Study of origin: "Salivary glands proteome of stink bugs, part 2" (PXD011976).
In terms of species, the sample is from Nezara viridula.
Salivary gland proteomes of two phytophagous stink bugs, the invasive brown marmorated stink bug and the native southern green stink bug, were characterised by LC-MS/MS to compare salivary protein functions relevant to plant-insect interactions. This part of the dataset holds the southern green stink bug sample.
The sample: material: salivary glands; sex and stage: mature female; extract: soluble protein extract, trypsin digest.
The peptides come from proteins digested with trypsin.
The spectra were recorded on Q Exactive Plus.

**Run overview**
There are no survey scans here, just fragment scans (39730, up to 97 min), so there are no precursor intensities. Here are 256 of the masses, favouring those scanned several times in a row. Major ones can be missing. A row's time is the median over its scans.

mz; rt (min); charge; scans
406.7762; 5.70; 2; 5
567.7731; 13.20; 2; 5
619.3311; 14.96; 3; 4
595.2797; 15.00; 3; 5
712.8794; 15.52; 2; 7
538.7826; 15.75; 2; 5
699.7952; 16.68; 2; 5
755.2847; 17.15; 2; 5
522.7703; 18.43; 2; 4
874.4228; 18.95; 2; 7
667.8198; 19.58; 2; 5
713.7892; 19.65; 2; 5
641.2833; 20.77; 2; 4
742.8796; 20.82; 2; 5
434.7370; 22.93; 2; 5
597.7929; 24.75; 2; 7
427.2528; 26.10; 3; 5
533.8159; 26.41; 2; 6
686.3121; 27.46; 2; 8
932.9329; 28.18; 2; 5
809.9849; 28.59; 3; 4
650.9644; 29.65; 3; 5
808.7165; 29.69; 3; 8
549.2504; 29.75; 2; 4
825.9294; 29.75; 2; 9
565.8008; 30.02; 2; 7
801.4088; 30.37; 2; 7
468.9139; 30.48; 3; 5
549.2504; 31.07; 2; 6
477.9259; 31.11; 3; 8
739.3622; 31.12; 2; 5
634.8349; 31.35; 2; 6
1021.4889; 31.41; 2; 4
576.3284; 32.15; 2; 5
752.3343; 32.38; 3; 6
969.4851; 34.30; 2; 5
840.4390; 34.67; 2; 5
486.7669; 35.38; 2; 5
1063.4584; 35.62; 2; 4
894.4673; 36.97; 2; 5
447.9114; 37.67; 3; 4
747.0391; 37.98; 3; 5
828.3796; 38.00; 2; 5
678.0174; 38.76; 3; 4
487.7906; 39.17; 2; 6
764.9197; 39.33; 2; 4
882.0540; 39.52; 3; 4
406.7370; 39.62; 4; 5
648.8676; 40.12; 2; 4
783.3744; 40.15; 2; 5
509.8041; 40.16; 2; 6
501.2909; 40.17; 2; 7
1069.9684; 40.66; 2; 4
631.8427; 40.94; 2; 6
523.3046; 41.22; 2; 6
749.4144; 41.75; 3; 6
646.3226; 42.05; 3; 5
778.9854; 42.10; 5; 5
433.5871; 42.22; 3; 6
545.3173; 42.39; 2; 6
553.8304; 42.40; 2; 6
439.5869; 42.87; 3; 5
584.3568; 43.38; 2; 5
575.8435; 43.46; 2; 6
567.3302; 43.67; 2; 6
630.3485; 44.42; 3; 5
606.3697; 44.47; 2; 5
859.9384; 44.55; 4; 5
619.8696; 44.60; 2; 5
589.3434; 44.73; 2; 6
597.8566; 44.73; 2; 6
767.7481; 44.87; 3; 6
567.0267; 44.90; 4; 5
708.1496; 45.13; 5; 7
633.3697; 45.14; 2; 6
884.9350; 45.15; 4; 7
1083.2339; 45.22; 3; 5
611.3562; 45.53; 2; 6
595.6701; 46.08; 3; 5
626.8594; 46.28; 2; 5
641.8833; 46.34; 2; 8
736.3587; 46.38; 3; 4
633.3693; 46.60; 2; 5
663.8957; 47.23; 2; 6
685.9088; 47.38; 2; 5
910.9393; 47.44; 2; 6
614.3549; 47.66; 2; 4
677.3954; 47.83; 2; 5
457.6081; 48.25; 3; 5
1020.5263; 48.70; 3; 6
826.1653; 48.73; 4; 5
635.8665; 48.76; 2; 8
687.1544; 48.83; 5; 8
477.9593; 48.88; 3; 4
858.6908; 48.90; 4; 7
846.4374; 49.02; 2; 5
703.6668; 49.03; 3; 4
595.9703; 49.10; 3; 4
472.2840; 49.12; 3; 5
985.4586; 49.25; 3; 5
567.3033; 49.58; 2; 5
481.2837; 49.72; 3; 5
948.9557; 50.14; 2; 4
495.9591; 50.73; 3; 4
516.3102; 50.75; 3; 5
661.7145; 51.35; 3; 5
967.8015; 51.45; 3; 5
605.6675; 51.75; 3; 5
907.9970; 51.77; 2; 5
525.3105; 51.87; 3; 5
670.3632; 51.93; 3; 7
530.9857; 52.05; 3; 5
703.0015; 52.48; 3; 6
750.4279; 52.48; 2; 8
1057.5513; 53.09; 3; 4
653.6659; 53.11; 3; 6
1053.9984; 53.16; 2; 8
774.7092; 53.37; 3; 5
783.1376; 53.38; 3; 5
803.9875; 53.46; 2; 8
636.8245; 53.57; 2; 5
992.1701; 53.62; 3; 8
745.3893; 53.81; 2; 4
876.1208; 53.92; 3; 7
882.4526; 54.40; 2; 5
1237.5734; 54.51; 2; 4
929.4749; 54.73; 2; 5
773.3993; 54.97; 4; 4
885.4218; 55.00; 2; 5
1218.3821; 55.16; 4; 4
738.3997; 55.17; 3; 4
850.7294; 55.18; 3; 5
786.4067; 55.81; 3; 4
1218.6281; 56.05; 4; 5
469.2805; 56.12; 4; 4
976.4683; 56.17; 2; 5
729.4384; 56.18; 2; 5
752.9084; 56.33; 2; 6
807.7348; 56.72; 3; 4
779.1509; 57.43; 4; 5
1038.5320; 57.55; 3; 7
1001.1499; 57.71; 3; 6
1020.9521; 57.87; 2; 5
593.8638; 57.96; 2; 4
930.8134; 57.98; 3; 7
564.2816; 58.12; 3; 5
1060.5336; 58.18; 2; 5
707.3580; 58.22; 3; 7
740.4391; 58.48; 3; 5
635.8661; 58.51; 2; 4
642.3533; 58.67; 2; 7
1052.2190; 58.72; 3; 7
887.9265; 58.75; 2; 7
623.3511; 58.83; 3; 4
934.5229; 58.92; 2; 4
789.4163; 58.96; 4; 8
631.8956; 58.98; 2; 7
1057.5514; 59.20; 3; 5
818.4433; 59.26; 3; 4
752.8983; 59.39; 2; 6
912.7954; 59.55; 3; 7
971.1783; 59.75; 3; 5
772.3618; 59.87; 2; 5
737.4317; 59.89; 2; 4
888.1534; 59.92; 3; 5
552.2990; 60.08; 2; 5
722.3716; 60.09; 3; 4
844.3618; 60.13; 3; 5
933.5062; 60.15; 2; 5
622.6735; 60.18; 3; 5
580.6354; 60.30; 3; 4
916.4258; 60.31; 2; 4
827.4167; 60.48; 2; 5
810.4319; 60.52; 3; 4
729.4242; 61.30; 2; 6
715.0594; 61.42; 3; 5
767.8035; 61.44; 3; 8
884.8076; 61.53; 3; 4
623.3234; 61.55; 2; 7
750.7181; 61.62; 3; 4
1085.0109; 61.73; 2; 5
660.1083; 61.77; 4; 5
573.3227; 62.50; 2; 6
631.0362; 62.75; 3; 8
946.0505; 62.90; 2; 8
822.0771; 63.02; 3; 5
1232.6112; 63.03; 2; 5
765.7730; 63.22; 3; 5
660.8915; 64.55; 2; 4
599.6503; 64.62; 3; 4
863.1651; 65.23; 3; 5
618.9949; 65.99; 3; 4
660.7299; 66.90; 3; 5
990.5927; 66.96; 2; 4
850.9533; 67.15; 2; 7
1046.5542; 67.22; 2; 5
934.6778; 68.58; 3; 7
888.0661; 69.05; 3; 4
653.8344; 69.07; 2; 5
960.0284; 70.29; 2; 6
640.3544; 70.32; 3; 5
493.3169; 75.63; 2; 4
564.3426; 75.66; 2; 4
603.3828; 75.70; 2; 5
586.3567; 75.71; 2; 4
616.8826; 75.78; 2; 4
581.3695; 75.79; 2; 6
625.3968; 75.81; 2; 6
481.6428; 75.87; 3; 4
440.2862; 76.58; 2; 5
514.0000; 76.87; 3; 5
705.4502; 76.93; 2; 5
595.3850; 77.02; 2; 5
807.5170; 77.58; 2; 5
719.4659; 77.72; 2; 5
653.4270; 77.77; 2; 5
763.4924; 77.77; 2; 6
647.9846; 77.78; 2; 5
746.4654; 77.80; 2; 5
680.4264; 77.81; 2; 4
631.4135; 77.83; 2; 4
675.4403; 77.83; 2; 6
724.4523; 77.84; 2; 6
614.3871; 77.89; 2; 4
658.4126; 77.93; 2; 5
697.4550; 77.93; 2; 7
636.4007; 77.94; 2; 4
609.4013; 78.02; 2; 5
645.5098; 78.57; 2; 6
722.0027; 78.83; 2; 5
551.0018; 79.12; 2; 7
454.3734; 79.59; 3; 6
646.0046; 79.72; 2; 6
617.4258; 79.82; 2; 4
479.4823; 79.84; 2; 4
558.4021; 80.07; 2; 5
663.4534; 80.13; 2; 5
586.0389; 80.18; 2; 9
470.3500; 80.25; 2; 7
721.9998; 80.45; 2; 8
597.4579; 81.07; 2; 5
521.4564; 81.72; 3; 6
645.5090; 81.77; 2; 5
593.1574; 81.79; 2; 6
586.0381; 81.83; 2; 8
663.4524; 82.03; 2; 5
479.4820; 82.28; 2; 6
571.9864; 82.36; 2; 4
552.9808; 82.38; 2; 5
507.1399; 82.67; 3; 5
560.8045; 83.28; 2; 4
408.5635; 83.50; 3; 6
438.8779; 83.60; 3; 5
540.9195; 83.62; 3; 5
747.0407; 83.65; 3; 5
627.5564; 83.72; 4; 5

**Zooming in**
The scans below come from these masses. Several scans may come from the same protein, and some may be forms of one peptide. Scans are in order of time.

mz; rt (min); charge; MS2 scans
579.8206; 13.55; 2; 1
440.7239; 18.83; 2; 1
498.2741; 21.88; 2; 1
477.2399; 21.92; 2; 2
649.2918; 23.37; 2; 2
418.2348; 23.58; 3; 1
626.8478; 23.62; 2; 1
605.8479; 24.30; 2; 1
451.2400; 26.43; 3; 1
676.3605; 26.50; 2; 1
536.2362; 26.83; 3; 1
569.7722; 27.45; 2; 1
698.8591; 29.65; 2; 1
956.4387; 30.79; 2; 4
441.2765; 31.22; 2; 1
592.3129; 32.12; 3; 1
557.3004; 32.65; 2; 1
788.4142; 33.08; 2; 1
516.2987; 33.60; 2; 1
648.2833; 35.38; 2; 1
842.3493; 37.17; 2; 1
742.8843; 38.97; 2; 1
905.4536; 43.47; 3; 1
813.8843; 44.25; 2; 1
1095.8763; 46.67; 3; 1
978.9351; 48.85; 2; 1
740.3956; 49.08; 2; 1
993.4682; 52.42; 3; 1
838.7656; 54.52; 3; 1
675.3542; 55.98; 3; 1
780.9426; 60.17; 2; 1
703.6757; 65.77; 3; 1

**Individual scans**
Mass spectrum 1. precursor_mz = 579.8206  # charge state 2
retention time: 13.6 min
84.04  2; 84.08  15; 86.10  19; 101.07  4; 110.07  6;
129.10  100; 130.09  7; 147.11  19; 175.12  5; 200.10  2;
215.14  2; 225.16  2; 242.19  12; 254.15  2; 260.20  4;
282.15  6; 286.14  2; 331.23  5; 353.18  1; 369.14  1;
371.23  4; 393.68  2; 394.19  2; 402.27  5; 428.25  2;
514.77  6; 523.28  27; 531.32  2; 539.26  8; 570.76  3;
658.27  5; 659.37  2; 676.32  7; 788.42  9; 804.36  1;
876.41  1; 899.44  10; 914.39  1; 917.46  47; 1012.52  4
Matches:
1. LKEEQEAALK (99%)
Source protein: Ubiquitin carboxyl-terminal hydrolase (NEZAVI_LOCUS2711, A0A9P0H1S7)
Annotated peaks: 84.04 = imm E-18, 84.08 = imm K-17, 86.10 = imm L/I, 101.07 = imm Q, 129.10 = y1-18, 130.09 = y1-17, 147.11 = y1, 225.16 = b2-17, 242.19 = b2, 260.20 = y2, 331.23 = y3, 371.23 = b3, 402.27 = y4, 514.77 = y9-17^2, 523.28 = y9^2, 659.37 = y6, 788.42 = y7, 899.44 = b8, 917.46 = y8

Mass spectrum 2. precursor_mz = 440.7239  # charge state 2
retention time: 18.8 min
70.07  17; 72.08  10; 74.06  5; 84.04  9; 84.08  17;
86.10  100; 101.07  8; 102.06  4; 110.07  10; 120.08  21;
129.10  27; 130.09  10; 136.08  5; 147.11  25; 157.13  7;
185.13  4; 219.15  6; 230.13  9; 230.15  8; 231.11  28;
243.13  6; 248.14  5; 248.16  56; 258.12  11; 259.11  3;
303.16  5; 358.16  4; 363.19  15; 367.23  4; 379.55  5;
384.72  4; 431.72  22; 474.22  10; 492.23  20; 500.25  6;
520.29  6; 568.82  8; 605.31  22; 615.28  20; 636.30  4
Matches:
1. QFLEDTK (99%)
Source protein: Ubiquitin carboxyl-terminal hydrolase (NEZAVI_LOCUS2711, A0A9P0H1S7)
Annotated peaks: 74.06 = imm T, 84.04 = imm E-18, 84.08 = imm K-17, 86.10 = imm L/I, 101.07 = a1, 102.06 = imm E, 120.08 = imm F, 129.10 = y1-18, 130.09 = y1-17, 147.11 = y1, 230.15 = y2-18, 243.13 = internal-LE, 248.14 = a2, 248.16 = y2, 258.12 = b2-18, 259.11 = b2-17, 303.16 = y5^2, 358.16 = internal-LED, 363.19 = y3, 431.72 = prec-18^2, 474.22 = y4-18, 492.23 = y4, 500.25 = b4-18, 605.31 = y5, 615.28 = b5-18

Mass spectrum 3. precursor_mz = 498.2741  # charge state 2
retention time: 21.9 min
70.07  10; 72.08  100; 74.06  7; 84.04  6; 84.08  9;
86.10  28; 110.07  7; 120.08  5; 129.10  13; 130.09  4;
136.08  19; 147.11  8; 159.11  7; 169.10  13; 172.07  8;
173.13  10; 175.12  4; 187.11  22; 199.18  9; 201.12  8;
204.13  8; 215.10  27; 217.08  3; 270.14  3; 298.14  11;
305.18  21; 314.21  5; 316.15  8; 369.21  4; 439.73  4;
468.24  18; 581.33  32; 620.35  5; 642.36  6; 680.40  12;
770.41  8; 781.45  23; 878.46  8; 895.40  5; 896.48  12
Matches:
1. VDTVLYTGK (99%)
Source protein: protein-glutamine gamma-glutamyltransferase (NEZAVI_LOCUS76, A0A9P0H0D0)
Annotated peaks: 72.08 = imm V, 74.06 = imm T, 84.08 = imm K-17, 86.10 = imm L/I, 129.10 = y1-18, 130.09 = y1-17, 136.08 = imm Y, 147.11 = y1, 173.13 = internal-TV-28, 187.11 = a2, 201.12 = internal-TV, 204.13 = y2, 215.10 = b2, 217.08 = internal-DT, 298.14 = b3-18, 305.18 = y3, 314.21 = internal-TVL, 316.15 = b3, 439.73 = y8-18^2, 468.24 = y4, 581.33 = y5, 680.40 = y6, 781.45 = y7, 878.46 = y8-18, 896.48 = y8

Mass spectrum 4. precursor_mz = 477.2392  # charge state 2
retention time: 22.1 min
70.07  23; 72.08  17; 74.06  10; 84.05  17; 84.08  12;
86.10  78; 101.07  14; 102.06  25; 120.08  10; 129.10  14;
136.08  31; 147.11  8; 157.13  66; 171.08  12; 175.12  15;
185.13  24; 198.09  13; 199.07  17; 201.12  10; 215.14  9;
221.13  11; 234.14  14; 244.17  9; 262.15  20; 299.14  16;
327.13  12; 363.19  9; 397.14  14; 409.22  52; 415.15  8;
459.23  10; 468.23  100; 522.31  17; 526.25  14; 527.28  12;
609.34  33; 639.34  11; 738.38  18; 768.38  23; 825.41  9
Matches:
1. QSESLFSR (99%)
Source protein: protein-glutamine gamma-glutamyltransferase (NEZAVI_LOCUS76, A0A9P0H0D0)
Annotated peaks: 84.05 = imm E-18, 86.10 = imm L/I, 101.07 = a1, 102.06 = imm E, 120.08 = imm F, 175.12 = y1, 198.09 = b2-18, 199.07 = b2-17, 201.12 = internal-SL, 262.15 = y2, 327.13 = b3-18, 409.22 = y3, 415.15 = b4-17, 468.23 = prec-18^2, 522.31 = y4, 609.34 = y5, 738.38 = y6, 825.41 = y7

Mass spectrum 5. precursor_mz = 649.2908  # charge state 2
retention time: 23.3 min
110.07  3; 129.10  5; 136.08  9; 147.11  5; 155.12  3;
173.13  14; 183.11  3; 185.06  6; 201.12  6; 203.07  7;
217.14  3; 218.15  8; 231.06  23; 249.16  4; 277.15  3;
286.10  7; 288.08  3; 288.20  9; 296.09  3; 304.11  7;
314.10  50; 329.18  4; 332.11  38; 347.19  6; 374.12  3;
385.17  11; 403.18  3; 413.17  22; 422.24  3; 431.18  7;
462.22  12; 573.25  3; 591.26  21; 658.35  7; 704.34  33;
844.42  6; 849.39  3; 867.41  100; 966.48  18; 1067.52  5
Matches:
1. DDTVYIEDEAK (99%)
Source protein: protein-glutamine gamma-glutamyltransferase (NEZAVI_LOCUS76, A0A9P0H0D0)
Annotated peaks: 129.10 = y1-18, 136.08 = imm Y, 147.11 = y1, 201.12 = y2-17, 203.07 = a2, 218.15 = y2, 231.06 = b2, 249.16 = internal-YI-28, 277.15 = internal-YI, 304.11 = a3, 314.10 = b3-18, 329.18 = y3-18, 332.11 = b3, 347.19 = y3, 374.12 = internal-EDE, 403.18 = a4, 413.17 = b4-18, 431.18 = b4, 462.22 = y4, 573.25 = y5-18, 591.26 = y5, 704.34 = y6, 867.41 = y7, 966.48 = y8, 1067.52 = y9

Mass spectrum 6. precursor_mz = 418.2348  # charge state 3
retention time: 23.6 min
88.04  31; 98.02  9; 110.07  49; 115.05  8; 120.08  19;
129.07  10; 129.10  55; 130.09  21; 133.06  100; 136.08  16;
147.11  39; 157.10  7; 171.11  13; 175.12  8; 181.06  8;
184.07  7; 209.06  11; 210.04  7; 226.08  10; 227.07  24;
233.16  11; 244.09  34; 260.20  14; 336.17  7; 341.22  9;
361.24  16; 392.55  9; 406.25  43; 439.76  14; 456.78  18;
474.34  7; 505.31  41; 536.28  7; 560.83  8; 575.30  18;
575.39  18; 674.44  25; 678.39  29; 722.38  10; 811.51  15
Matches:
1. DQPTHVTITLK (99%)
Source protein: protein-glutamine gamma-glutamyltransferase (NEZAVI_LOCUS76, A0A9P0H0D0)
Annotated peaks: 88.04 = a1, 110.07 = imm H, 129.10 = y1-18, 130.09 = y1-17, 147.11 = y1, 226.08 = b2-18, 227.07 = b2-17, 244.09 = b2, 260.20 = y2, 336.17 = internal-PTH, 361.24 = y3, 406.25 = y7^2, 456.78 = y8^2, 505.31 = y9^2, 536.28 = internal-PTHVT, 560.83 = y10-17^2, 674.44 = y6, 811.51 = y7

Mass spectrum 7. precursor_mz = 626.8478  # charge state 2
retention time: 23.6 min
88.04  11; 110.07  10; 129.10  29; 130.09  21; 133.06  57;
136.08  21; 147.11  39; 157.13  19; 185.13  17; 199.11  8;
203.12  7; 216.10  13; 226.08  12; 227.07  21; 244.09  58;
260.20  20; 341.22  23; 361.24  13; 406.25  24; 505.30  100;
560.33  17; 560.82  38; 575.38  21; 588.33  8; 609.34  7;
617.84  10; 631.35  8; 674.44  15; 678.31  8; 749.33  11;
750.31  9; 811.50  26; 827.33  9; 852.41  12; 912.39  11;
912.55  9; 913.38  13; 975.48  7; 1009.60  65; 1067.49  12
Same neutral mass as scan 6, at another charge and at about the same time. Recurring here: scan 6's b2, y1, y2, y3, y6, y7, y7^2 and y9^2.
Matches:
1. DQPTHVTITLK (99%)
Source protein: protein-glutamine gamma-glutamyltransferase (NEZAVI_LOCUS76, A0A9P0H0D0)
Annotated peaks: 88.04 = a1, 110.07 = imm H, 129.10 = y1-18, 130.09 = y1-17, 147.11 = y1, 199.11 = internal-PT, 216.10 = a2, 226.08 = b2-18, 227.07 = b2-17, 244.09 = b2, 260.20 = y2, 361.24 = y3, 406.25 = y7^2, 505.30 = y9^2, 560.33 = y10-18^2, 560.82 = y10-17^2, 575.38 = y5, 617.84 = prec-18^2, 674.44 = y6, 678.31 = b6, 811.50 = y7, 912.55 = y8, 1009.60 = y9

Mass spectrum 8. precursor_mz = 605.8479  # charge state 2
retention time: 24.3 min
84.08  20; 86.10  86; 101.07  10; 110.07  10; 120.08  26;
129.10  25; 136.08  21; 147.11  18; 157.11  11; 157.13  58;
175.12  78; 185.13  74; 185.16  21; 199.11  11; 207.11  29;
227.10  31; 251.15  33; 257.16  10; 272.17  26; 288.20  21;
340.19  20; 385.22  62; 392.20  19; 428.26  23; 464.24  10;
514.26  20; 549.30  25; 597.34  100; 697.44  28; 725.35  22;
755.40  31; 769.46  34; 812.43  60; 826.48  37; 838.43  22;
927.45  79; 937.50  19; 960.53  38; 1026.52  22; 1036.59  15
Matches:
1. RLDEPNLVVR (99%)
Source protein: protein-glutamine gamma-glutamyltransferase (NEZAVI_LOCUS76, A0A9P0H0D0)
Annotated peaks: 86.10 = imm L/I, 157.11 = y1-18, 175.12 = y1, 257.16 = y2-17, 385.22 = b3, 514.26 = b4, 597.34 = prec-17^2, 697.44 = y6, 725.35 = b6, 826.48 = y7, 838.43 = b7, 937.50 = b8, 1036.59 = b9
Likely co-fragmented peptide: ALVDGPETGVPR (2+, m/z 605.83): 185.13 = b2, 272.17 = y2, 428.26 = y4, 755.40 = y7, 812.43 = y8, 927.45 = y9, 1026.52 = y10

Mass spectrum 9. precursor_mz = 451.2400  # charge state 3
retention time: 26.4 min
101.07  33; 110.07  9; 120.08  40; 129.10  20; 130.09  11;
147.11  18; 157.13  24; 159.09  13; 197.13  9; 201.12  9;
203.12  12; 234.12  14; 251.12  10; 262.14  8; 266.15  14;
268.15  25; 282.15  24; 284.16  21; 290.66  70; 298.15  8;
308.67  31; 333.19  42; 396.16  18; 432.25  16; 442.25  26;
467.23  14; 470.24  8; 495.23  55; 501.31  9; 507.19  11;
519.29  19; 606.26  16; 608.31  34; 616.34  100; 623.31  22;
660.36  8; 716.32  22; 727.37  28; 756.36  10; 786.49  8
Matches:
1. GSHNVLQPSVWK (99%)
Source protein: protein-glutamine gamma-glutamyltransferase (NEZAVI_LOCUS76, A0A9P0H0D0)
Annotated peaks: 101.07 = imm Q, 110.07 = imm H, 129.10 = y1-18, 130.09 = y1-17, 147.11 = y1, 159.09 = imm W, 266.15 = internal-PSV-18, 284.16 = internal-PSV, 308.67 = y5^2, 333.19 = y2, 396.16 = b4, 467.23 = a5, 470.24 = internal-PSVW, 495.23 = b5, 519.29 = y4, 608.31 = b6, 616.34 = y5, 727.37 = y6-17

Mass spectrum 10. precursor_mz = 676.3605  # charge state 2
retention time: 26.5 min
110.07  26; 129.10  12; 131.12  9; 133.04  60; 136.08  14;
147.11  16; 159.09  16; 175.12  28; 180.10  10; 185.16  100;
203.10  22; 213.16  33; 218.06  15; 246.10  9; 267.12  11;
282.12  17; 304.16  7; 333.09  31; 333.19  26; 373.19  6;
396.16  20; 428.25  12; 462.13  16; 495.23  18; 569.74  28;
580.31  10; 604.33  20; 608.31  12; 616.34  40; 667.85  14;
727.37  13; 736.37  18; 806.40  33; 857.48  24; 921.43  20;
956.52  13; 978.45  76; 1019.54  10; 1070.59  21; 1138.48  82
The same neutral mass as scan 9, in a different charge state and at about the same time. Shared peaks include scan 9's b4, b5, b6, y1, y2 and y5.
Matches:
1. GSHNVLQPSVWK (99%)
Source protein: protein-glutamine gamma-glutamyltransferase (NEZAVI_LOCUS76, A0A9P0H0D0)
Annotated peaks: 110.07 = imm H, 129.10 = y1-18, 147.11 = y1, 159.09 = imm W, 282.12 = b3, 333.19 = y2, 396.16 = b4, 495.23 = b5, 604.33 = y10^2, 608.31 = b6, 616.34 = y5, 667.85 = prec-17^2, 727.37 = y6-17, 736.37 = b7, 857.48 = y7, 1019.54 = b10, 1070.59 = y9
Likely co-fragmented peptide: VLC[+57.0215]GDEPYLER (2+, m/z 675.82): 175.12 = y1, 213.16 = b2, 304.16 = y2, 373.19 = b3, 580.31 = y4, 806.40 = y6, 921.43 = y7, 978.45 = y8, 1138.48 = y9

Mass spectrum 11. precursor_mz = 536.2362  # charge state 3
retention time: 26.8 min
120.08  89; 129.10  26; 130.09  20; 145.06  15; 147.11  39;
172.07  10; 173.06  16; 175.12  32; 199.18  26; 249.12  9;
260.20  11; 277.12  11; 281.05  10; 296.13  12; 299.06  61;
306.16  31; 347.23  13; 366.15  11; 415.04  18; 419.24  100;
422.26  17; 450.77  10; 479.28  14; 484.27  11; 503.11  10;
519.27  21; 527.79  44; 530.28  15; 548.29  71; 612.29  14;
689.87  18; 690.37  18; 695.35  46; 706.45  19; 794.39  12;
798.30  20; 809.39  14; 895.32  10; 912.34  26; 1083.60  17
Matches:
1. N[+0.9840]GSEHNTGNFELMR (90%)
2. NGSEHN[+0.9840]TGNFELMR (5%)
Source protein: protein-glutamine gamma-glutamyltransferase (NEZAVI_LOCUS76, A0A9P0H0D0)
Annotated peaks for the leading candidate: 120.08 = imm F, 145.06 = a2, 172.07 = internal-GN, 173.06 = b2, 175.12 = y1, 249.12 = internal-FE-28, 277.12 = internal-FE, 306.16 = y2, 419.24 = y3, 530.28 = y4-18, 548.29 = y4, 695.35 = y5, 798.30 = b8, 809.39 = y6, 895.32 = b9-17, 912.34 = b9

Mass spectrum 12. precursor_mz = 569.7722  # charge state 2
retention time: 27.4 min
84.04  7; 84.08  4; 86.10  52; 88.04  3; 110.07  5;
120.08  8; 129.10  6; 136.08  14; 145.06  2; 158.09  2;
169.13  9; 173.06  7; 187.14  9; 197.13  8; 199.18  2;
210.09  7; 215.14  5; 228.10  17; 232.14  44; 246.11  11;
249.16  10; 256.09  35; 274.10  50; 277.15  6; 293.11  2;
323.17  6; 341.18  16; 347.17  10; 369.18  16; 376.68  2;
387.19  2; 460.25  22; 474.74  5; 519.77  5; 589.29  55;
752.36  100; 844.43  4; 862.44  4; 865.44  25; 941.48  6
Matches:
1. DGTLYELDGR (99%)
Source protein: Ubiquitin carboxyl-terminal hydrolase (NEZAVI_LOCUS2711, A0A9P0H1S7)
Annotated peaks: 84.04 = imm E-18, 86.10 = imm L/I, 88.04 = a1, 136.08 = imm Y, 145.06 = a2, 158.09 = y1-17, 173.06 = b2, 187.14 = internal-TL-28, 197.13 = internal-TL-18, 215.14 = internal-TL, 232.14 = y2, 246.11 = a3, 249.16 = internal-LY-28, 256.09 = b3-18, 274.10 = b3, 277.15 = internal-LY, 293.11 = internal-YE, 347.17 = y3, 369.18 = b4-18, 376.68 = y6^2, 387.19 = b4, 460.25 = y4, 474.74 = y8-18^2, 589.29 = y5, 752.36 = y6, 865.44 = y7

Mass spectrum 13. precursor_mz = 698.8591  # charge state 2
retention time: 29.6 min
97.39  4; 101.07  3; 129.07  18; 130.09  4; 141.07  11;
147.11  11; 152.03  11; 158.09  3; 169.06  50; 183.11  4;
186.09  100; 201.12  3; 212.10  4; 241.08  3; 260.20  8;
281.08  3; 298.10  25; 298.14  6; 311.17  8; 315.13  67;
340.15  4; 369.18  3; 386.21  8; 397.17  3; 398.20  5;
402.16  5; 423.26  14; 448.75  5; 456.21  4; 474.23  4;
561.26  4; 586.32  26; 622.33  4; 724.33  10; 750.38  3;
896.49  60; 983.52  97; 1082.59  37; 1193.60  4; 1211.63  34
Matches:
1. GQEVSPNVYYLK (99%)
Source protein: Ubiquitin carboxyl-terminal hydrolase (NEZAVI_LOCUS2711, A0A9P0H1S7)
Annotated peaks: 101.07 = imm Q, 130.09 = y1-17, 147.11 = y1, 158.09 = a2, 169.06 = b2-17, 186.09 = b2, 212.10 = internal-PN, 260.20 = y2, 298.10 = b3-17, 311.17 = internal-PNV, 315.13 = b3, 397.17 = b4-17, 398.20 = internal-VSPN, 423.26 = y3, 448.75 = y7^2, 474.23 = internal-PNVY, 586.32 = y4, 750.38 = internal-PNVYYL, 896.49 = y7, 983.52 = y8, 1082.59 = y9, 1211.63 = y10

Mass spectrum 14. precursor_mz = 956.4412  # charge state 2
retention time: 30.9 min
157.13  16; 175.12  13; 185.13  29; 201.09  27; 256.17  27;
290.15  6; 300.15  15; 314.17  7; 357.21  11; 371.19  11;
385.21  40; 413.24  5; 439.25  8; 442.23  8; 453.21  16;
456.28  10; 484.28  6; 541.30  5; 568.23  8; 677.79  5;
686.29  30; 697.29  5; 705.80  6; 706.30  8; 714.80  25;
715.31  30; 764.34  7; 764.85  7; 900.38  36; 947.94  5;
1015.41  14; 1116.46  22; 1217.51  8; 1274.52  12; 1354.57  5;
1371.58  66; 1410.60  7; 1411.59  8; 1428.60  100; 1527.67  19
Matches: none found

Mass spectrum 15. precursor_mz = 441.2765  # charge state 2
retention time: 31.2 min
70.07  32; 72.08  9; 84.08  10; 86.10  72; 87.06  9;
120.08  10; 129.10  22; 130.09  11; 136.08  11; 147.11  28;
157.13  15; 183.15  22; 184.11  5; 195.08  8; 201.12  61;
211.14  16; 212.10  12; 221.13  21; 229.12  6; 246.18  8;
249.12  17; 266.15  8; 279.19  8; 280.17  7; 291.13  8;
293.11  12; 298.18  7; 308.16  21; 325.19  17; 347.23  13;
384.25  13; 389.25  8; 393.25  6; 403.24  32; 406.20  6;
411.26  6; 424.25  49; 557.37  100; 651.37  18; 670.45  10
Matches:
1. NPLPISIK (99%)
Source protein: protein-glutamine gamma-glutamyltransferase (NEZAVI_LOCUS76, A0A9P0H0D0)
Annotated peaks: 70.07 = imm P, 84.08 = imm K-17, 86.10 = imm L/I, 87.06 = a1, 129.10 = y1-18, 130.09 = y1-17, 147.11 = y1, 183.15 = internal-PL-28, 184.11 = a2, 195.08 = b2-17, 201.12 = internal-IS, 211.14 = internal-PL, 212.10 = b2, 279.19 = y5^2, 280.17 = internal-PIS-18, 298.18 = internal-PIS, 308.16 = b3-17, 325.19 = b3, 347.23 = y3, 384.25 = y7^2, 411.26 = internal-LPIS, 557.37 = y5, 670.45 = y6

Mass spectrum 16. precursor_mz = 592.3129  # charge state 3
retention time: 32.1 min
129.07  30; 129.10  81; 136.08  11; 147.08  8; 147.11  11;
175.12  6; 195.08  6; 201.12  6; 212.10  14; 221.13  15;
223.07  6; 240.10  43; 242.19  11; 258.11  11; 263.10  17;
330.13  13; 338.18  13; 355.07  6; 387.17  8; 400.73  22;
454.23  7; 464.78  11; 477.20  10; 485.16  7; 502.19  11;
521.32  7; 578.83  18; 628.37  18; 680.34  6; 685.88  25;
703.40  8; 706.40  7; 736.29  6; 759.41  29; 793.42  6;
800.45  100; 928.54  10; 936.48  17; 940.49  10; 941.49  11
Matches:
1. EQFDVDLKPGAVETVK (99%)
Source protein: protein-glutamine gamma-glutamyltransferase (NEZAVI_LOCUS76, A0A9P0H0D0)
Annotated peaks: 129.07 = internal-GA, 129.10 = y1-18, 147.11 = y1, 201.12 = internal-TV, 240.10 = b2-18, 242.19 = internal-LK, 258.11 = b2, 263.10 = internal-FD, 330.13 = internal-DVD, 387.17 = b3-18, 400.73 = y8^2, 454.23 = internal-PGAVE, 464.78 = y9^2, 477.20 = internal-FDVD, 502.19 = b4-18, 521.32 = y10^2, 578.83 = y11^2, 628.37 = y12^2, 685.88 = y13^2, 703.40 = y7, 759.41 = y14^2, 800.45 = y8, 928.54 = y9

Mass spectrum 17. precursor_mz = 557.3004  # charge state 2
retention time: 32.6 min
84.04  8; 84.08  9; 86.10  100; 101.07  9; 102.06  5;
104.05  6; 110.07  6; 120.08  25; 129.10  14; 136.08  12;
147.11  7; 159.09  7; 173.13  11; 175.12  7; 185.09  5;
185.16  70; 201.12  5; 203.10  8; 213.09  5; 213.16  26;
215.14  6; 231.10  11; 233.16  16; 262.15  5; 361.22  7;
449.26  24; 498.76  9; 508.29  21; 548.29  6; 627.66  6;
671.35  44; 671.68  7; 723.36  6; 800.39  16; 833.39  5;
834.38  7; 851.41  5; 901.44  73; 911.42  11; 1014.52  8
Matches:
1. VLTEYFVSR (99%)
Source protein: Trifunctional purine biosynthetic protein adenosine-3 (NEZAVI_LOCUS7005, A0A9P0H7S6)
Annotated peaks: 84.04 = imm E-18, 86.10 = imm L/I, 102.06 = imm E, 120.08 = imm F, 136.08 = imm Y, 175.12 = y1, 185.16 = a2, 203.10 = internal-TE-28, 213.09 = internal-TE-18, 213.16 = b2, 215.14 = internal-LT, 231.10 = internal-TE, 262.15 = y2, 361.22 = y3, 498.76 = y8-18^2, 508.29 = y4, 548.29 = prec-18^2, 671.35 = y5, 800.39 = y6, 901.44 = y7, 1014.52 = y8

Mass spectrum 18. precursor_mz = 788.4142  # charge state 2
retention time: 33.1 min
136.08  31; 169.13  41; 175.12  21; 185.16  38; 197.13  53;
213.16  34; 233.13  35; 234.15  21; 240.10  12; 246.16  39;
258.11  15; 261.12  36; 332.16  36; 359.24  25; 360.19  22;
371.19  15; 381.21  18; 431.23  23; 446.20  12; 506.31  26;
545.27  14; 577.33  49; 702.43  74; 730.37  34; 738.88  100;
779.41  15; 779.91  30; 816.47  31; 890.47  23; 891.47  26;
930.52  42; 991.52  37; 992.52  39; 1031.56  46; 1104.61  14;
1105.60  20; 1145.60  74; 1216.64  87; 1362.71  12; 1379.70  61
Matches:
1. VPYANTNNPVFIAR (99%)
Source protein: protein-glutamine gamma-glutamyltransferase (NEZAVI_LOCUS76, A0A9P0H0D0)
Annotated peaks: 136.08 = imm Y, 169.13 = a2, 175.12 = y1, 197.13 = b2, 233.13 = internal-PY-28, 246.16 = y2, 261.12 = internal-PY, 332.16 = internal-PYA, 359.24 = y3, 360.19 = b3, 431.23 = b4, 446.20 = internal-PYAN, 506.31 = y4, 545.27 = b5, 702.43 = y6, 730.37 = y13-17^2, 738.88 = y13^2, 779.41 = prec-18^2, 779.91 = prec-17^2, 816.47 = y7, 930.52 = y8, 1031.56 = y9, 1145.60 = y10, 1216.64 = y11, 1379.70 = y12
Likely co-fragmented peptide: VLEQLTGQQPVFSK (2+, m/z 787.43): 213.16 = b2, 234.15 = y2, 381.21 = y3, 577.33 = y5, 890.47 = y8, 991.52 = y9, 1104.61 = y10

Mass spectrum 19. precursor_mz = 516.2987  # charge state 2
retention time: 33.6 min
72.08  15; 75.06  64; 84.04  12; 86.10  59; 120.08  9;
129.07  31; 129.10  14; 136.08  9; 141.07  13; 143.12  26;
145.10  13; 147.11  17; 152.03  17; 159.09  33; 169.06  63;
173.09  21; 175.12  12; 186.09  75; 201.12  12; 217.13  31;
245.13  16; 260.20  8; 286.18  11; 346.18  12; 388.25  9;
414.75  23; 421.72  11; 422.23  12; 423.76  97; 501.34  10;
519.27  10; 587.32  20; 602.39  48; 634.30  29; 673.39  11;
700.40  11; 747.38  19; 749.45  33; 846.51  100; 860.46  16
Matches:
1. GQPFTLQIK (99%)
Source protein: protein-glutamine gamma-glutamyltransferase (NEZAVI_LOCUS76, A0A9P0H0D0)
Annotated peaks: 84.04 = imm Q-17, 86.10 = imm L/I, 120.08 = imm F, 129.10 = y1-18, 147.11 = y1, 169.06 = b2-17, 186.09 = b2, 217.13 = internal-PF-28, 245.13 = internal-PF, 260.20 = y2, 346.18 = internal-PFT, 388.25 = y3, 414.75 = y7-18^2, 423.76 = y7^2, 501.34 = y4, 587.32 = internal-PFTLQ, 602.39 = y5, 700.40 = internal-PFTLQI, 749.45 = y6, 846.51 = y7
Likely co-fragmented peptide: TALIDALC[+57.0215]R (2+, m/z 516.78): 173.09 = b2, 175.12 = y1, 286.18 = b3, 519.27 = y4, 634.30 = y5, 747.38 = y6, 860.46 = y7

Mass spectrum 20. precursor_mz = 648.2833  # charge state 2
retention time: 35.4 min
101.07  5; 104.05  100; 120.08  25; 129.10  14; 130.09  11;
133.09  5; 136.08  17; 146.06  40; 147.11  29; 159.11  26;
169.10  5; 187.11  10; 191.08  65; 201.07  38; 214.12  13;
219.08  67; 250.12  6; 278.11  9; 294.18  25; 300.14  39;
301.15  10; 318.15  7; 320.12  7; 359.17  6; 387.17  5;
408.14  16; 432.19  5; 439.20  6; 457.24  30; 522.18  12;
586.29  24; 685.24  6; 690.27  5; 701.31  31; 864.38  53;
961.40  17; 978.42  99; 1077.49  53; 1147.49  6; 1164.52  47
Matches:
1. MSVNYDEYFK (99%)
Source protein: protein-glutamine gamma-glutamyltransferase (NEZAVI_LOCUS76, A0A9P0H0D0)
Annotated peaks: 104.05 = imm M, 120.08 = imm F, 129.10 = y1-18, 130.09 = y1-17, 136.08 = imm Y, 147.11 = y1, 159.11 = internal-SV-28, 169.10 = internal-SV-18, 187.11 = internal-SV, 191.08 = a2, 201.07 = b2-18, 214.12 = internal-VN, 219.08 = b2, 250.12 = internal-NY-28, 278.11 = internal-NY, 294.18 = y2, 300.14 = b3-18, 301.15 = internal-SVN, 318.15 = b3, 408.14 = internal-YDE, 432.19 = b4, 457.24 = y3, 522.18 = internal-NYDE, 586.29 = y4, 701.31 = y5, 864.38 = y6, 961.40 = y7-17, 978.42 = y7, 1077.49 = y8, 1147.49 = y9-17, 1164.52 = y9

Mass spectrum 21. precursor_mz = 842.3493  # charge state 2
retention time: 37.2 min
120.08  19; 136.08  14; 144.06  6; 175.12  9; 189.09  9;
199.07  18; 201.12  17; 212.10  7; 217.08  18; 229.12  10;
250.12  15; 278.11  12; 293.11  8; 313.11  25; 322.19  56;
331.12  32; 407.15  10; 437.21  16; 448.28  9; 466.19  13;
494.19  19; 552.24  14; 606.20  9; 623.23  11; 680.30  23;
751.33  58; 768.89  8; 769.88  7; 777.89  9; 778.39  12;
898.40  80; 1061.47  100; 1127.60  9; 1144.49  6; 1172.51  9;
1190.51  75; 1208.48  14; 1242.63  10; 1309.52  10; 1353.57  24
Matches:
1. DTNYEYFAQDDFR (99%)
Source protein: protein-glutamine gamma-glutamyltransferase (NEZAVI_LOCUS76, A0A9P0H0D0)
Annotated peaks: 120.08 = imm F, 136.08 = imm Y, 175.12 = y1, 189.09 = a2, 199.07 = b2-18, 217.08 = b2, 250.12 = internal-NY-28, 278.11 = internal-NY, 293.11 = internal-YE, 313.11 = b3-18, 322.19 = y2, 331.12 = b3, 407.15 = internal-NYE, 437.21 = y3, 466.19 = a4, 494.19 = b4, 552.24 = y4, 606.20 = b5-17, 623.23 = b5, 680.30 = y5, 751.33 = y6, 898.40 = y7, 1061.47 = y8, 1172.51 = y9-18, 1190.51 = y9, 1353.57 = y10

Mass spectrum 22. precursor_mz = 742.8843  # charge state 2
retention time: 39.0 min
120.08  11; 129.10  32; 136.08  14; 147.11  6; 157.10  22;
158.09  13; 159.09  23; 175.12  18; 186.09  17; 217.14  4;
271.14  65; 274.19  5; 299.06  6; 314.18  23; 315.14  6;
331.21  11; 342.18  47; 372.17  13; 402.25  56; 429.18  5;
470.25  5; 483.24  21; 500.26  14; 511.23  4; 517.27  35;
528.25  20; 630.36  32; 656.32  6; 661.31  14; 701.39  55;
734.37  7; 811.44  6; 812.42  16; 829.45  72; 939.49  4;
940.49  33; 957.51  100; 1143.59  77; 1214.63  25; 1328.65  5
Matches:
1. GVNAWQQALDAGVR (99%)
Source protein: Trifunctional purine biosynthetic protein adenosine-3 (NEZAVI_LOCUS7005, A0A9P0H7S6)
Annotated peaks: 129.10 = a2, 157.10 = b2, 158.09 = y1-17, 159.09 = imm W, 175.12 = y1, 186.09 = internal-NA, 271.14 = b3, 274.19 = y2, 314.18 = y3-17, 315.14 = internal-WQ, 331.21 = y3, 342.18 = b4, 372.17 = internal-NAW, 402.25 = y4, 470.25 = y9-18^2, 500.26 = a5, 511.23 = b5-17, 517.27 = y5, 528.25 = b5, 630.36 = y6, 656.32 = b6, 701.39 = y7, 734.37 = prec-17^2, 811.44 = y8-18, 812.42 = y8-17, 829.45 = y8, 939.49 = y9-18, 940.49 = y9-17, 957.51 = y9, 1143.59 = y10, 1214.63 = y11, 1328.65 = y12

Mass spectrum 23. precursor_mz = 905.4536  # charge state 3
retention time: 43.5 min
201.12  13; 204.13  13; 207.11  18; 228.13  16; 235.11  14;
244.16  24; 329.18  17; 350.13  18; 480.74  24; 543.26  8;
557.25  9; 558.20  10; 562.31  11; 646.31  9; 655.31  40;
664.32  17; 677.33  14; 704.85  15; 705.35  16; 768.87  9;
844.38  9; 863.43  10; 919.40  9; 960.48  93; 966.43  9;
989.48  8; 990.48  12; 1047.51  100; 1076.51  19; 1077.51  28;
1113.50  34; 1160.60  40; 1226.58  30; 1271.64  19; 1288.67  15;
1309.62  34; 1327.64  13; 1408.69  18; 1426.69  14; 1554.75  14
Matches:
1. ATVDNVHDNFLTVQISPSVDC[+57.0215]VVGK (99%)
Source protein: protein-glutamine gamma-glutamyltransferase (NEZAVI_LOCUS76, A0A9P0H0D0)
Annotated peaks: 201.12 = internal-TV, 204.13 = y2, 228.13 = internal-VQ, 244.16 = a3, 329.18 = internal-TVQ, 480.74 = y9^2, 557.25 = b10^2, 562.31 = y5, 655.31 = b12-18^2, 664.32 = b12^2, 677.33 = y6, 704.85 = b13-18^2, 705.35 = b13-17^2, 768.87 = b14-18^2, 863.43 = y8, 960.48 = y9, 966.43 = b9, 1047.51 = y10, 1113.50 = b10, 1160.60 = y11, 1226.58 = b11, 1271.64 = y23^2, 1288.67 = y12, 1309.62 = b12-18, 1327.64 = b12, 1408.69 = b13-18, 1426.69 = b13, 1554.75 = b14

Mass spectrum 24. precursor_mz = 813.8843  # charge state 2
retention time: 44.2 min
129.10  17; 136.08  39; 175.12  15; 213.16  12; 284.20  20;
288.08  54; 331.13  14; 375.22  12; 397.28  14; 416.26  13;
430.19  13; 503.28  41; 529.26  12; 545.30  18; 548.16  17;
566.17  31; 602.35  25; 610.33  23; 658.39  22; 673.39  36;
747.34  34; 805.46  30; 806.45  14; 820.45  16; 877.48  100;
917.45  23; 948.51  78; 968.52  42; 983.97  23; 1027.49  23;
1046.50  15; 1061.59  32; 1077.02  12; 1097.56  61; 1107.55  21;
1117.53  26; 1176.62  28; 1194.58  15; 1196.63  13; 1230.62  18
Matches:
1. DGDYDLAGFAVGAVEK (99%)
Source protein: Trifunctional purine biosynthetic protein adenosine-3 (NEZAVI_LOCUS7005, A0A9P0H7S6)
Annotated peaks: 129.10 = y1-18, 136.08 = imm Y, 288.08 = b3, 375.22 = y3, 503.28 = y5, 548.16 = b5-18, 566.17 = b5, 602.35 = y6, 673.39 = y7, 820.45 = y8, 877.48 = y9, 948.51 = y10, 1061.59 = y11, 1176.62 = y12
Likely co-fragmented peptide: VIAIIAEGIPENMTR (2+, m/z 813.95): 175.12 = y1, 213.16 = b2, 284.20 = b3, 397.28 = b4, 747.34 = y6, 917.45 = y8, 1117.53 = y10, 1230.62 = y11

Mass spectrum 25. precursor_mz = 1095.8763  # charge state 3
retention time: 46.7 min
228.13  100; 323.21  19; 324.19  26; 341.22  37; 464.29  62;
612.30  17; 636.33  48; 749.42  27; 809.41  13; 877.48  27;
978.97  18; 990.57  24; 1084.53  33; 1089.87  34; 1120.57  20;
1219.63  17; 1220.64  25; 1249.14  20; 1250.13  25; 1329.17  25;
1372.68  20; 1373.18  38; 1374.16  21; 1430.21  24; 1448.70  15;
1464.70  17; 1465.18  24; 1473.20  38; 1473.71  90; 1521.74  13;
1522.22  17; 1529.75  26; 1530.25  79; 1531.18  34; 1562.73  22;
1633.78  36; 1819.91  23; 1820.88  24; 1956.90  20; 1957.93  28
Matches:
1. QVISNSC[+57.0215]GTVALVHSVANNDNDIQLGDGFLK (99%)
Source protein: Ubiquitin carboxyl-terminal hydrolase (NEZAVI_LOCUS2711, A0A9P0H1S7)
Annotated peaks: 228.13 = b2, 323.21 = b3-18, 324.19 = b3-17, 341.22 = b3, 464.29 = y4, 612.30 = b6-17, 636.33 = y6, 749.42 = y7, 877.48 = y8, 978.97 = y18^2, 990.57 = y9, 1089.87 = prec-18^3, 1120.57 = y21^2, 1219.63 = y11, 1220.64 = y23^2, 1249.14 = y24^2, 1329.17 = y25^2, 1372.68 = y26^2, 1373.18 = y26^2 isotope, 1448.70 = y13, 1464.70 = y28-17^2, 1473.20 = y28^2, 1473.71 = y28^2 isotope, 1529.75 = y29^2, 1530.25 = y29^2 isotope, 1562.73 = y14, 1633.78 = y15, 1820.88 = b18-17

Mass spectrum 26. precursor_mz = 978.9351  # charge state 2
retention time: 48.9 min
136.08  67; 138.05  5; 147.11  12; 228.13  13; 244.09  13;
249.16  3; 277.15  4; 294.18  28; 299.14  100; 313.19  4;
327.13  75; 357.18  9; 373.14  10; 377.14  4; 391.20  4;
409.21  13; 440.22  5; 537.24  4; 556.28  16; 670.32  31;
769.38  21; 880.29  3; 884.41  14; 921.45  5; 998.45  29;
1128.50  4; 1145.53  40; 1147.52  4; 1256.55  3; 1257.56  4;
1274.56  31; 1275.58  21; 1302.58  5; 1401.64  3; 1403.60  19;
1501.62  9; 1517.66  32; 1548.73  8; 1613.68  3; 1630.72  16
Matches:
1. YYLNEEFNDVNFDFK (99%)
Source protein: protein-glutamine gamma-glutamyltransferase (NEZAVI_LOCUS76, A0A9P0H0D0)
Annotated peaks: 136.08 = imm Y, 147.11 = y1, 228.13 = internal-LN, 244.09 = internal-NE, 277.15 = y2-17, 294.18 = y2, 299.14 = a2, 327.13 = b2, 357.18 = internal-LNE, 373.14 = internal-NEE, 377.14 = internal-FND, 391.20 = y3-18, 409.21 = y3, 440.22 = b3, 537.24 = b4-17, 556.28 = y4, 670.32 = y5, 769.38 = y6, 884.41 = y7, 998.45 = y8, 1128.50 = y9-17, 1145.53 = y9, 1256.55 = y10-18, 1257.56 = y10-18 isotope, 1274.56 = y10, 1403.60 = y11, 1517.66 = y12, 1613.68 = y13-17, 1630.72 = y13

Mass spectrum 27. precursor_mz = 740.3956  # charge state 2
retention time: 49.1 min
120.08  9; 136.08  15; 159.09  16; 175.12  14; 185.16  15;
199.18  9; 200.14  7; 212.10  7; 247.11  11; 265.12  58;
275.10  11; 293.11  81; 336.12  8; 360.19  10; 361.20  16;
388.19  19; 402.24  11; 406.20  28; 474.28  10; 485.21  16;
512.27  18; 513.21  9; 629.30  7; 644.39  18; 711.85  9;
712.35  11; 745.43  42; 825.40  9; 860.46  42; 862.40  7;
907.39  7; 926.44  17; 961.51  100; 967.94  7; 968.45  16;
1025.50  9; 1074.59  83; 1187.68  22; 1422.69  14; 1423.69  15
Matches:
1. EYILTDTGLIWR (99%)
Source protein: protein-glutamine gamma-glutamyltransferase (NEZAVI_LOCUS76, A0A9P0H0D0)
Annotated peaks: 136.08 = imm Y, 159.09 = imm W, 175.12 = y1, 265.12 = a2, 275.10 = b2-18, 293.11 = b2, 361.20 = y2, 388.19 = b3-18, 406.20 = b3, 474.28 = y3, 644.39 = y5, 745.43 = y6, 860.46 = y7, 961.51 = y8, 1074.59 = y9, 1187.68 = y10
Likely co-fragmented peptide: IVDGYMNNLPNGGWPNWVTGNHDNLR (4+, m/z 739.10): 402.24 = y3, 825.40 = y7, 907.39 = b8, 926.44 = y8, 1422.69 = y12

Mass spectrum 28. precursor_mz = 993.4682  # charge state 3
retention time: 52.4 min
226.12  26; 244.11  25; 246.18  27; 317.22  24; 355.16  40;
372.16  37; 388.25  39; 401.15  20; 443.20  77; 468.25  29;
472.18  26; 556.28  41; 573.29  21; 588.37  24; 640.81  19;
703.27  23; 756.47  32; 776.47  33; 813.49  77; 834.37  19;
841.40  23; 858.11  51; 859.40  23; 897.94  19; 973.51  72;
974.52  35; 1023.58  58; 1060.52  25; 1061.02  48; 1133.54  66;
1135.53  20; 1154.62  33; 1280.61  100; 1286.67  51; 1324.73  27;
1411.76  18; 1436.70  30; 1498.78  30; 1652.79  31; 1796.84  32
Matches:
1. GWQAIDSTPQELSEGVFC[+57.0215]C[+57.0215]GPASIAAVK (99%)
Source protein: protein-glutamine gamma-glutamyltransferase (NEZAVI_LOCUS76, A0A9P0H0D0)
Annotated peaks: 226.12 = internal-PQ, 244.11 = b2, 246.18 = y2, 317.22 = y3, 355.16 = internal-PQE, 372.16 = b3, 388.25 = y4, 443.20 = b4, 468.25 = internal-PQEL, 556.28 = b5, 588.37 = y6, 640.81 = y12^2, 756.47 = y8, 813.49 = y9, 841.40 = b8-18, 859.40 = b8, 973.51 = y10, 1060.52 = y20^2, 1061.02 = y20^2 isotope, 1133.54 = y11, 1280.61 = y12, 1436.70 = y14, 1652.79 = y16

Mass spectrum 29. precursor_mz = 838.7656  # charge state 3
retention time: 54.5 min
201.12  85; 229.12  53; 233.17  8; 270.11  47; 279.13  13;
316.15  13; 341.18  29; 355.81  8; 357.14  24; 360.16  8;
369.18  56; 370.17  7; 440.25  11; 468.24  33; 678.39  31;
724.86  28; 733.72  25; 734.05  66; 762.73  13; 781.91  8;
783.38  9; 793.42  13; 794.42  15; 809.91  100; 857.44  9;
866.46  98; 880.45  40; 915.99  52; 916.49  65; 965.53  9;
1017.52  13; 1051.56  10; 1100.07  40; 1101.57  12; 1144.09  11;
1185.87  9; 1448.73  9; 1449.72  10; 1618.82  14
Matches:
1. DLSPGDVVIGLSSSGLHSN[+0.9840]GFSLVR (98%)
Source protein: Trifunctional purine biosynthetic protein adenosine-3 (NEZAVI_LOCUS7005, A0A9P0H7S6)
Annotated peaks: 201.12 = a2, 229.12 = b2, 270.11 = internal-PGD, 316.15 = b3, 357.14 = internal-SPGD, 369.18 = internal-PGDV, 468.24 = internal-PGDVV, 678.39 = y6, 724.86 = y14^2, 733.72 = y22^3, 762.73 = y23^3, 783.38 = b8, 793.42 = y7, 809.91 = y16^2, 857.44 = y17-18^2, 866.46 = y17^2, 880.45 = y8, 915.99 = y18^2, 916.49 = y18^2 isotope, 965.53 = y19^2, 1017.52 = y9, 1051.56 = y21^2, 1100.07 = y22^2, 1448.73 = y14, 1618.82 = y16

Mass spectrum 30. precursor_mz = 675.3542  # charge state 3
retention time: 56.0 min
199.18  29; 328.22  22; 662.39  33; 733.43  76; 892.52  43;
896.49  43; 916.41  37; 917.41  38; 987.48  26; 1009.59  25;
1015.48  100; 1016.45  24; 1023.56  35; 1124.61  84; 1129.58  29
Matches:
1. EDDRPFVGVLYAGLMITK (90%)
Source protein: Trifunctional purine biosynthetic protein adenosine-3 (NEZAVI_LOCUS7005, A0A9P0H7S6)
Annotated peaks: 662.39 = y6, 733.43 = y7, 896.49 = y8, 916.41 = b8, 917.41 = b8 isotope, 1009.59 = y9, 1015.48 = b9

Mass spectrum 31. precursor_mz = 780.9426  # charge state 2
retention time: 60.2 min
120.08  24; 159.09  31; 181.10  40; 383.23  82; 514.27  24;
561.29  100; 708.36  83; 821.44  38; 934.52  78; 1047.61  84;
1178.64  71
Matches:
1. PTLAMILLFPTSEK (90%)
Source protein: Ubiquitin carboxyl-terminal hydrolase (NEZAVI_LOCUS2711, A0A9P0H1S7)
Annotated peaks: 120.08 = imm F, 181.10 = b2-18, 383.23 = b4, 514.27 = b5, 561.29 = y5, 708.36 = y6, 821.44 = y7, 934.52 = y8, 1047.61 = y9, 1178.64 = y10

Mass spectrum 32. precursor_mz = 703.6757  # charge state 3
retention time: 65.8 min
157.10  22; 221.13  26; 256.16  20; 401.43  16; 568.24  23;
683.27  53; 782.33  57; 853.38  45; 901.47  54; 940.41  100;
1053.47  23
Matches:
1. GVVVATDVDEALSAVDMMMR (90%)
Source protein: Trifunctional purine biosynthetic protein adenosine-3 (NEZAVI_LOCUS7005, A0A9P0H7S6)
Annotated peaks: 157.10 = b2, 256.16 = b3, 568.24 = y4, 683.27 = y5, 782.33 = y6, 853.38 = y7, 940.41 = y8, 1053.47 = y9

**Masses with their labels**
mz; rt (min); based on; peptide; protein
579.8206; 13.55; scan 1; LKEEQEAALK; Ubiquitin carboxyl-terminal hydrolase (A0A9P0H1S7)
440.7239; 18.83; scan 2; QFLEDTK; Ubiquitin carboxyl-terminal hydrolase (A0A9P0H1S7)
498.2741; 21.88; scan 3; VDTVLYTGK; protein-glutamine gamma-glutamyltransferase (A0A9P0H0D0)
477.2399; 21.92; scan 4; QSESLFSR; protein-glutamine gamma-glutamyltransferase (A0A9P0H0D0)
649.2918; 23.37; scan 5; DDTVYIEDEAK; protein-glutamine gamma-glutamyltransferase (A0A9P0H0D0)
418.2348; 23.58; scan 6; DQPTHVTITLK; protein-glutamine gamma-glutamyltransferase (A0A9P0H0D0)
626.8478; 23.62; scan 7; DQPTHVTITLK; protein-glutamine gamma-glutamyltransferase (A0A9P0H0D0)
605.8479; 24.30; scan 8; RLDEPNLVVR; protein-glutamine gamma-glutamyltransferase (A0A9P0H0D0)
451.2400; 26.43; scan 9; GSHNVLQPSVWK; protein-glutamine gamma-glutamyltransferase (A0A9P0H0D0)
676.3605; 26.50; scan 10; GSHNVLQPSVWK; protein-glutamine gamma-glutamyltransferase (A0A9P0H0D0)
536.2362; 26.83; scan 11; N[+0.9840]GSEHNTGNFELMR (site uncertain); protein-glutamine gamma-glutamyltransferase (A0A9P0H0D0)
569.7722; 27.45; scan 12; DGTLYELDGR; Ubiquitin carboxyl-terminal hydrolase (A0A9P0H1S7)
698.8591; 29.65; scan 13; GQEVSPNVYYLK; Ubiquitin carboxyl-terminal hydrolase (A0A9P0H1S7)
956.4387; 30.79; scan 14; unknown; -
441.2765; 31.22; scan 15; NPLPISIK; protein-glutamine gamma-glutamyltransferase (A0A9P0H0D0)
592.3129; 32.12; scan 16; EQFDVDLKPGAVETVK; protein-glutamine gamma-glutamyltransferase (A0A9P0H0D0)
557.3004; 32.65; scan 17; VLTEYFVSR; Trifunctional purine biosynthetic protein adenosine-3 (A0A9P0H7S6)
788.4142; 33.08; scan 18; VPYANTNNPVFIAR; protein-glutamine gamma-glutamyltransferase (A0A9P0H0D0)
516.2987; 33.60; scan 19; GQPFTLQIK; protein-glutamine gamma-glutamyltransferase (A0A9P0H0D0)
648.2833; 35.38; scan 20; MSVNYDEYFK; protein-glutamine gamma-glutamyltransferase (A0A9P0H0D0)
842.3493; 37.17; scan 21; DTNYEYFAQDDFR; protein-glutamine gamma-glutamyltransferase (A0A9P0H0D0)
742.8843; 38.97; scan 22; GVNAWQQALDAGVR; Trifunctional purine biosynthetic protein adenosine-3 (A0A9P0H7S6)
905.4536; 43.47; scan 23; ATVDNVHDNFLTVQISPSVDC[+57.0215]VVGK; protein-glutamine gamma-glutamyltransferase (A0A9P0H0D0)
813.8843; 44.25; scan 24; DGDYDLAGFAVGAVEK; Trifunctional purine biosynthetic protein adenosine-3 (A0A9P0H7S6)
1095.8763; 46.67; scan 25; QVISNSC[+57.0215]GTVALVHSVANNDNDIQLGDGFLK; Ubiquitin carboxyl-terminal hydrolase (A0A9P0H1S7)
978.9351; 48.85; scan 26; YYLNEEFNDVNFDFK; protein-glutamine gamma-glutamyltransferase (A0A9P0H0D0)
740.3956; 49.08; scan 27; EYILTDTGLIWR; protein-glutamine gamma-glutamyltransferase (A0A9P0H0D0)
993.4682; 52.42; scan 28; GWQAIDSTPQELSEGVFC[+57.0215]C[+57.0215]GPASIAAVK; protein-glutamine gamma-glutamyltransferase (A0A9P0H0D0)
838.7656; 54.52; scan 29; DLSPGDVVIGLSSSGLHSN[+0.9840]GFSLVR; Trifunctional purine biosynthetic protein adenosine-3 (A0A9P0H7S6)
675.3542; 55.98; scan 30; EDDRPFVGVLYAGLMITK; Trifunctional purine biosynthetic protein adenosine-3 (A0A9P0H7S6)
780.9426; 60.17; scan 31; PTLAMILLFPTSEK; Ubiquitin carboxyl-terminal hydrolase (A0A9P0H1S7)
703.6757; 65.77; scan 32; GVVVATDVDEALSAVDMMMR; Trifunctional purine biosynthetic protein adenosine-3 (A0A9P0H7S6)

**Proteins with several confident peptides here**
- Scans 1, 2, 12, 13, 25 and 31: 6 peptides of Ubiquitin carboxyl-terminal hydrolase (NEZAVI_LOCUS2711, A0A9P0H1S7). These scans cover residues 8-21, 25-34, 37-86 and 136-145 of its 191 residues.
- Scans 3, 4, 5, 6, 7, 8, 9, 10, 11, 15, 16, 18, 19, 20, 21, 23, 26, 27 and 28: 17 peptides of protein-glutamine gamma-glutamyltransferase (NEZAVI_LOCUS76, A0A9P0H0D0). These scans cover residues 22-45, 47-55, 103-127, 161-171, 174-197, 219-232, 363-390, 473-495, 529-537, 545-570, 588-600 and 617-635 of its 716 residues.
- Scans 17, 22, 24, 29, 30 and 32: 6 peptides of Trifunctional purine biosynthetic protein adenosine-3 (NEZAVI_LOCUS7005, A0A9P0H7S6). These scans cover residues 174-193, 281-298, 598-613, 622-646, 906-914 and 932-945 of its 1016 residues.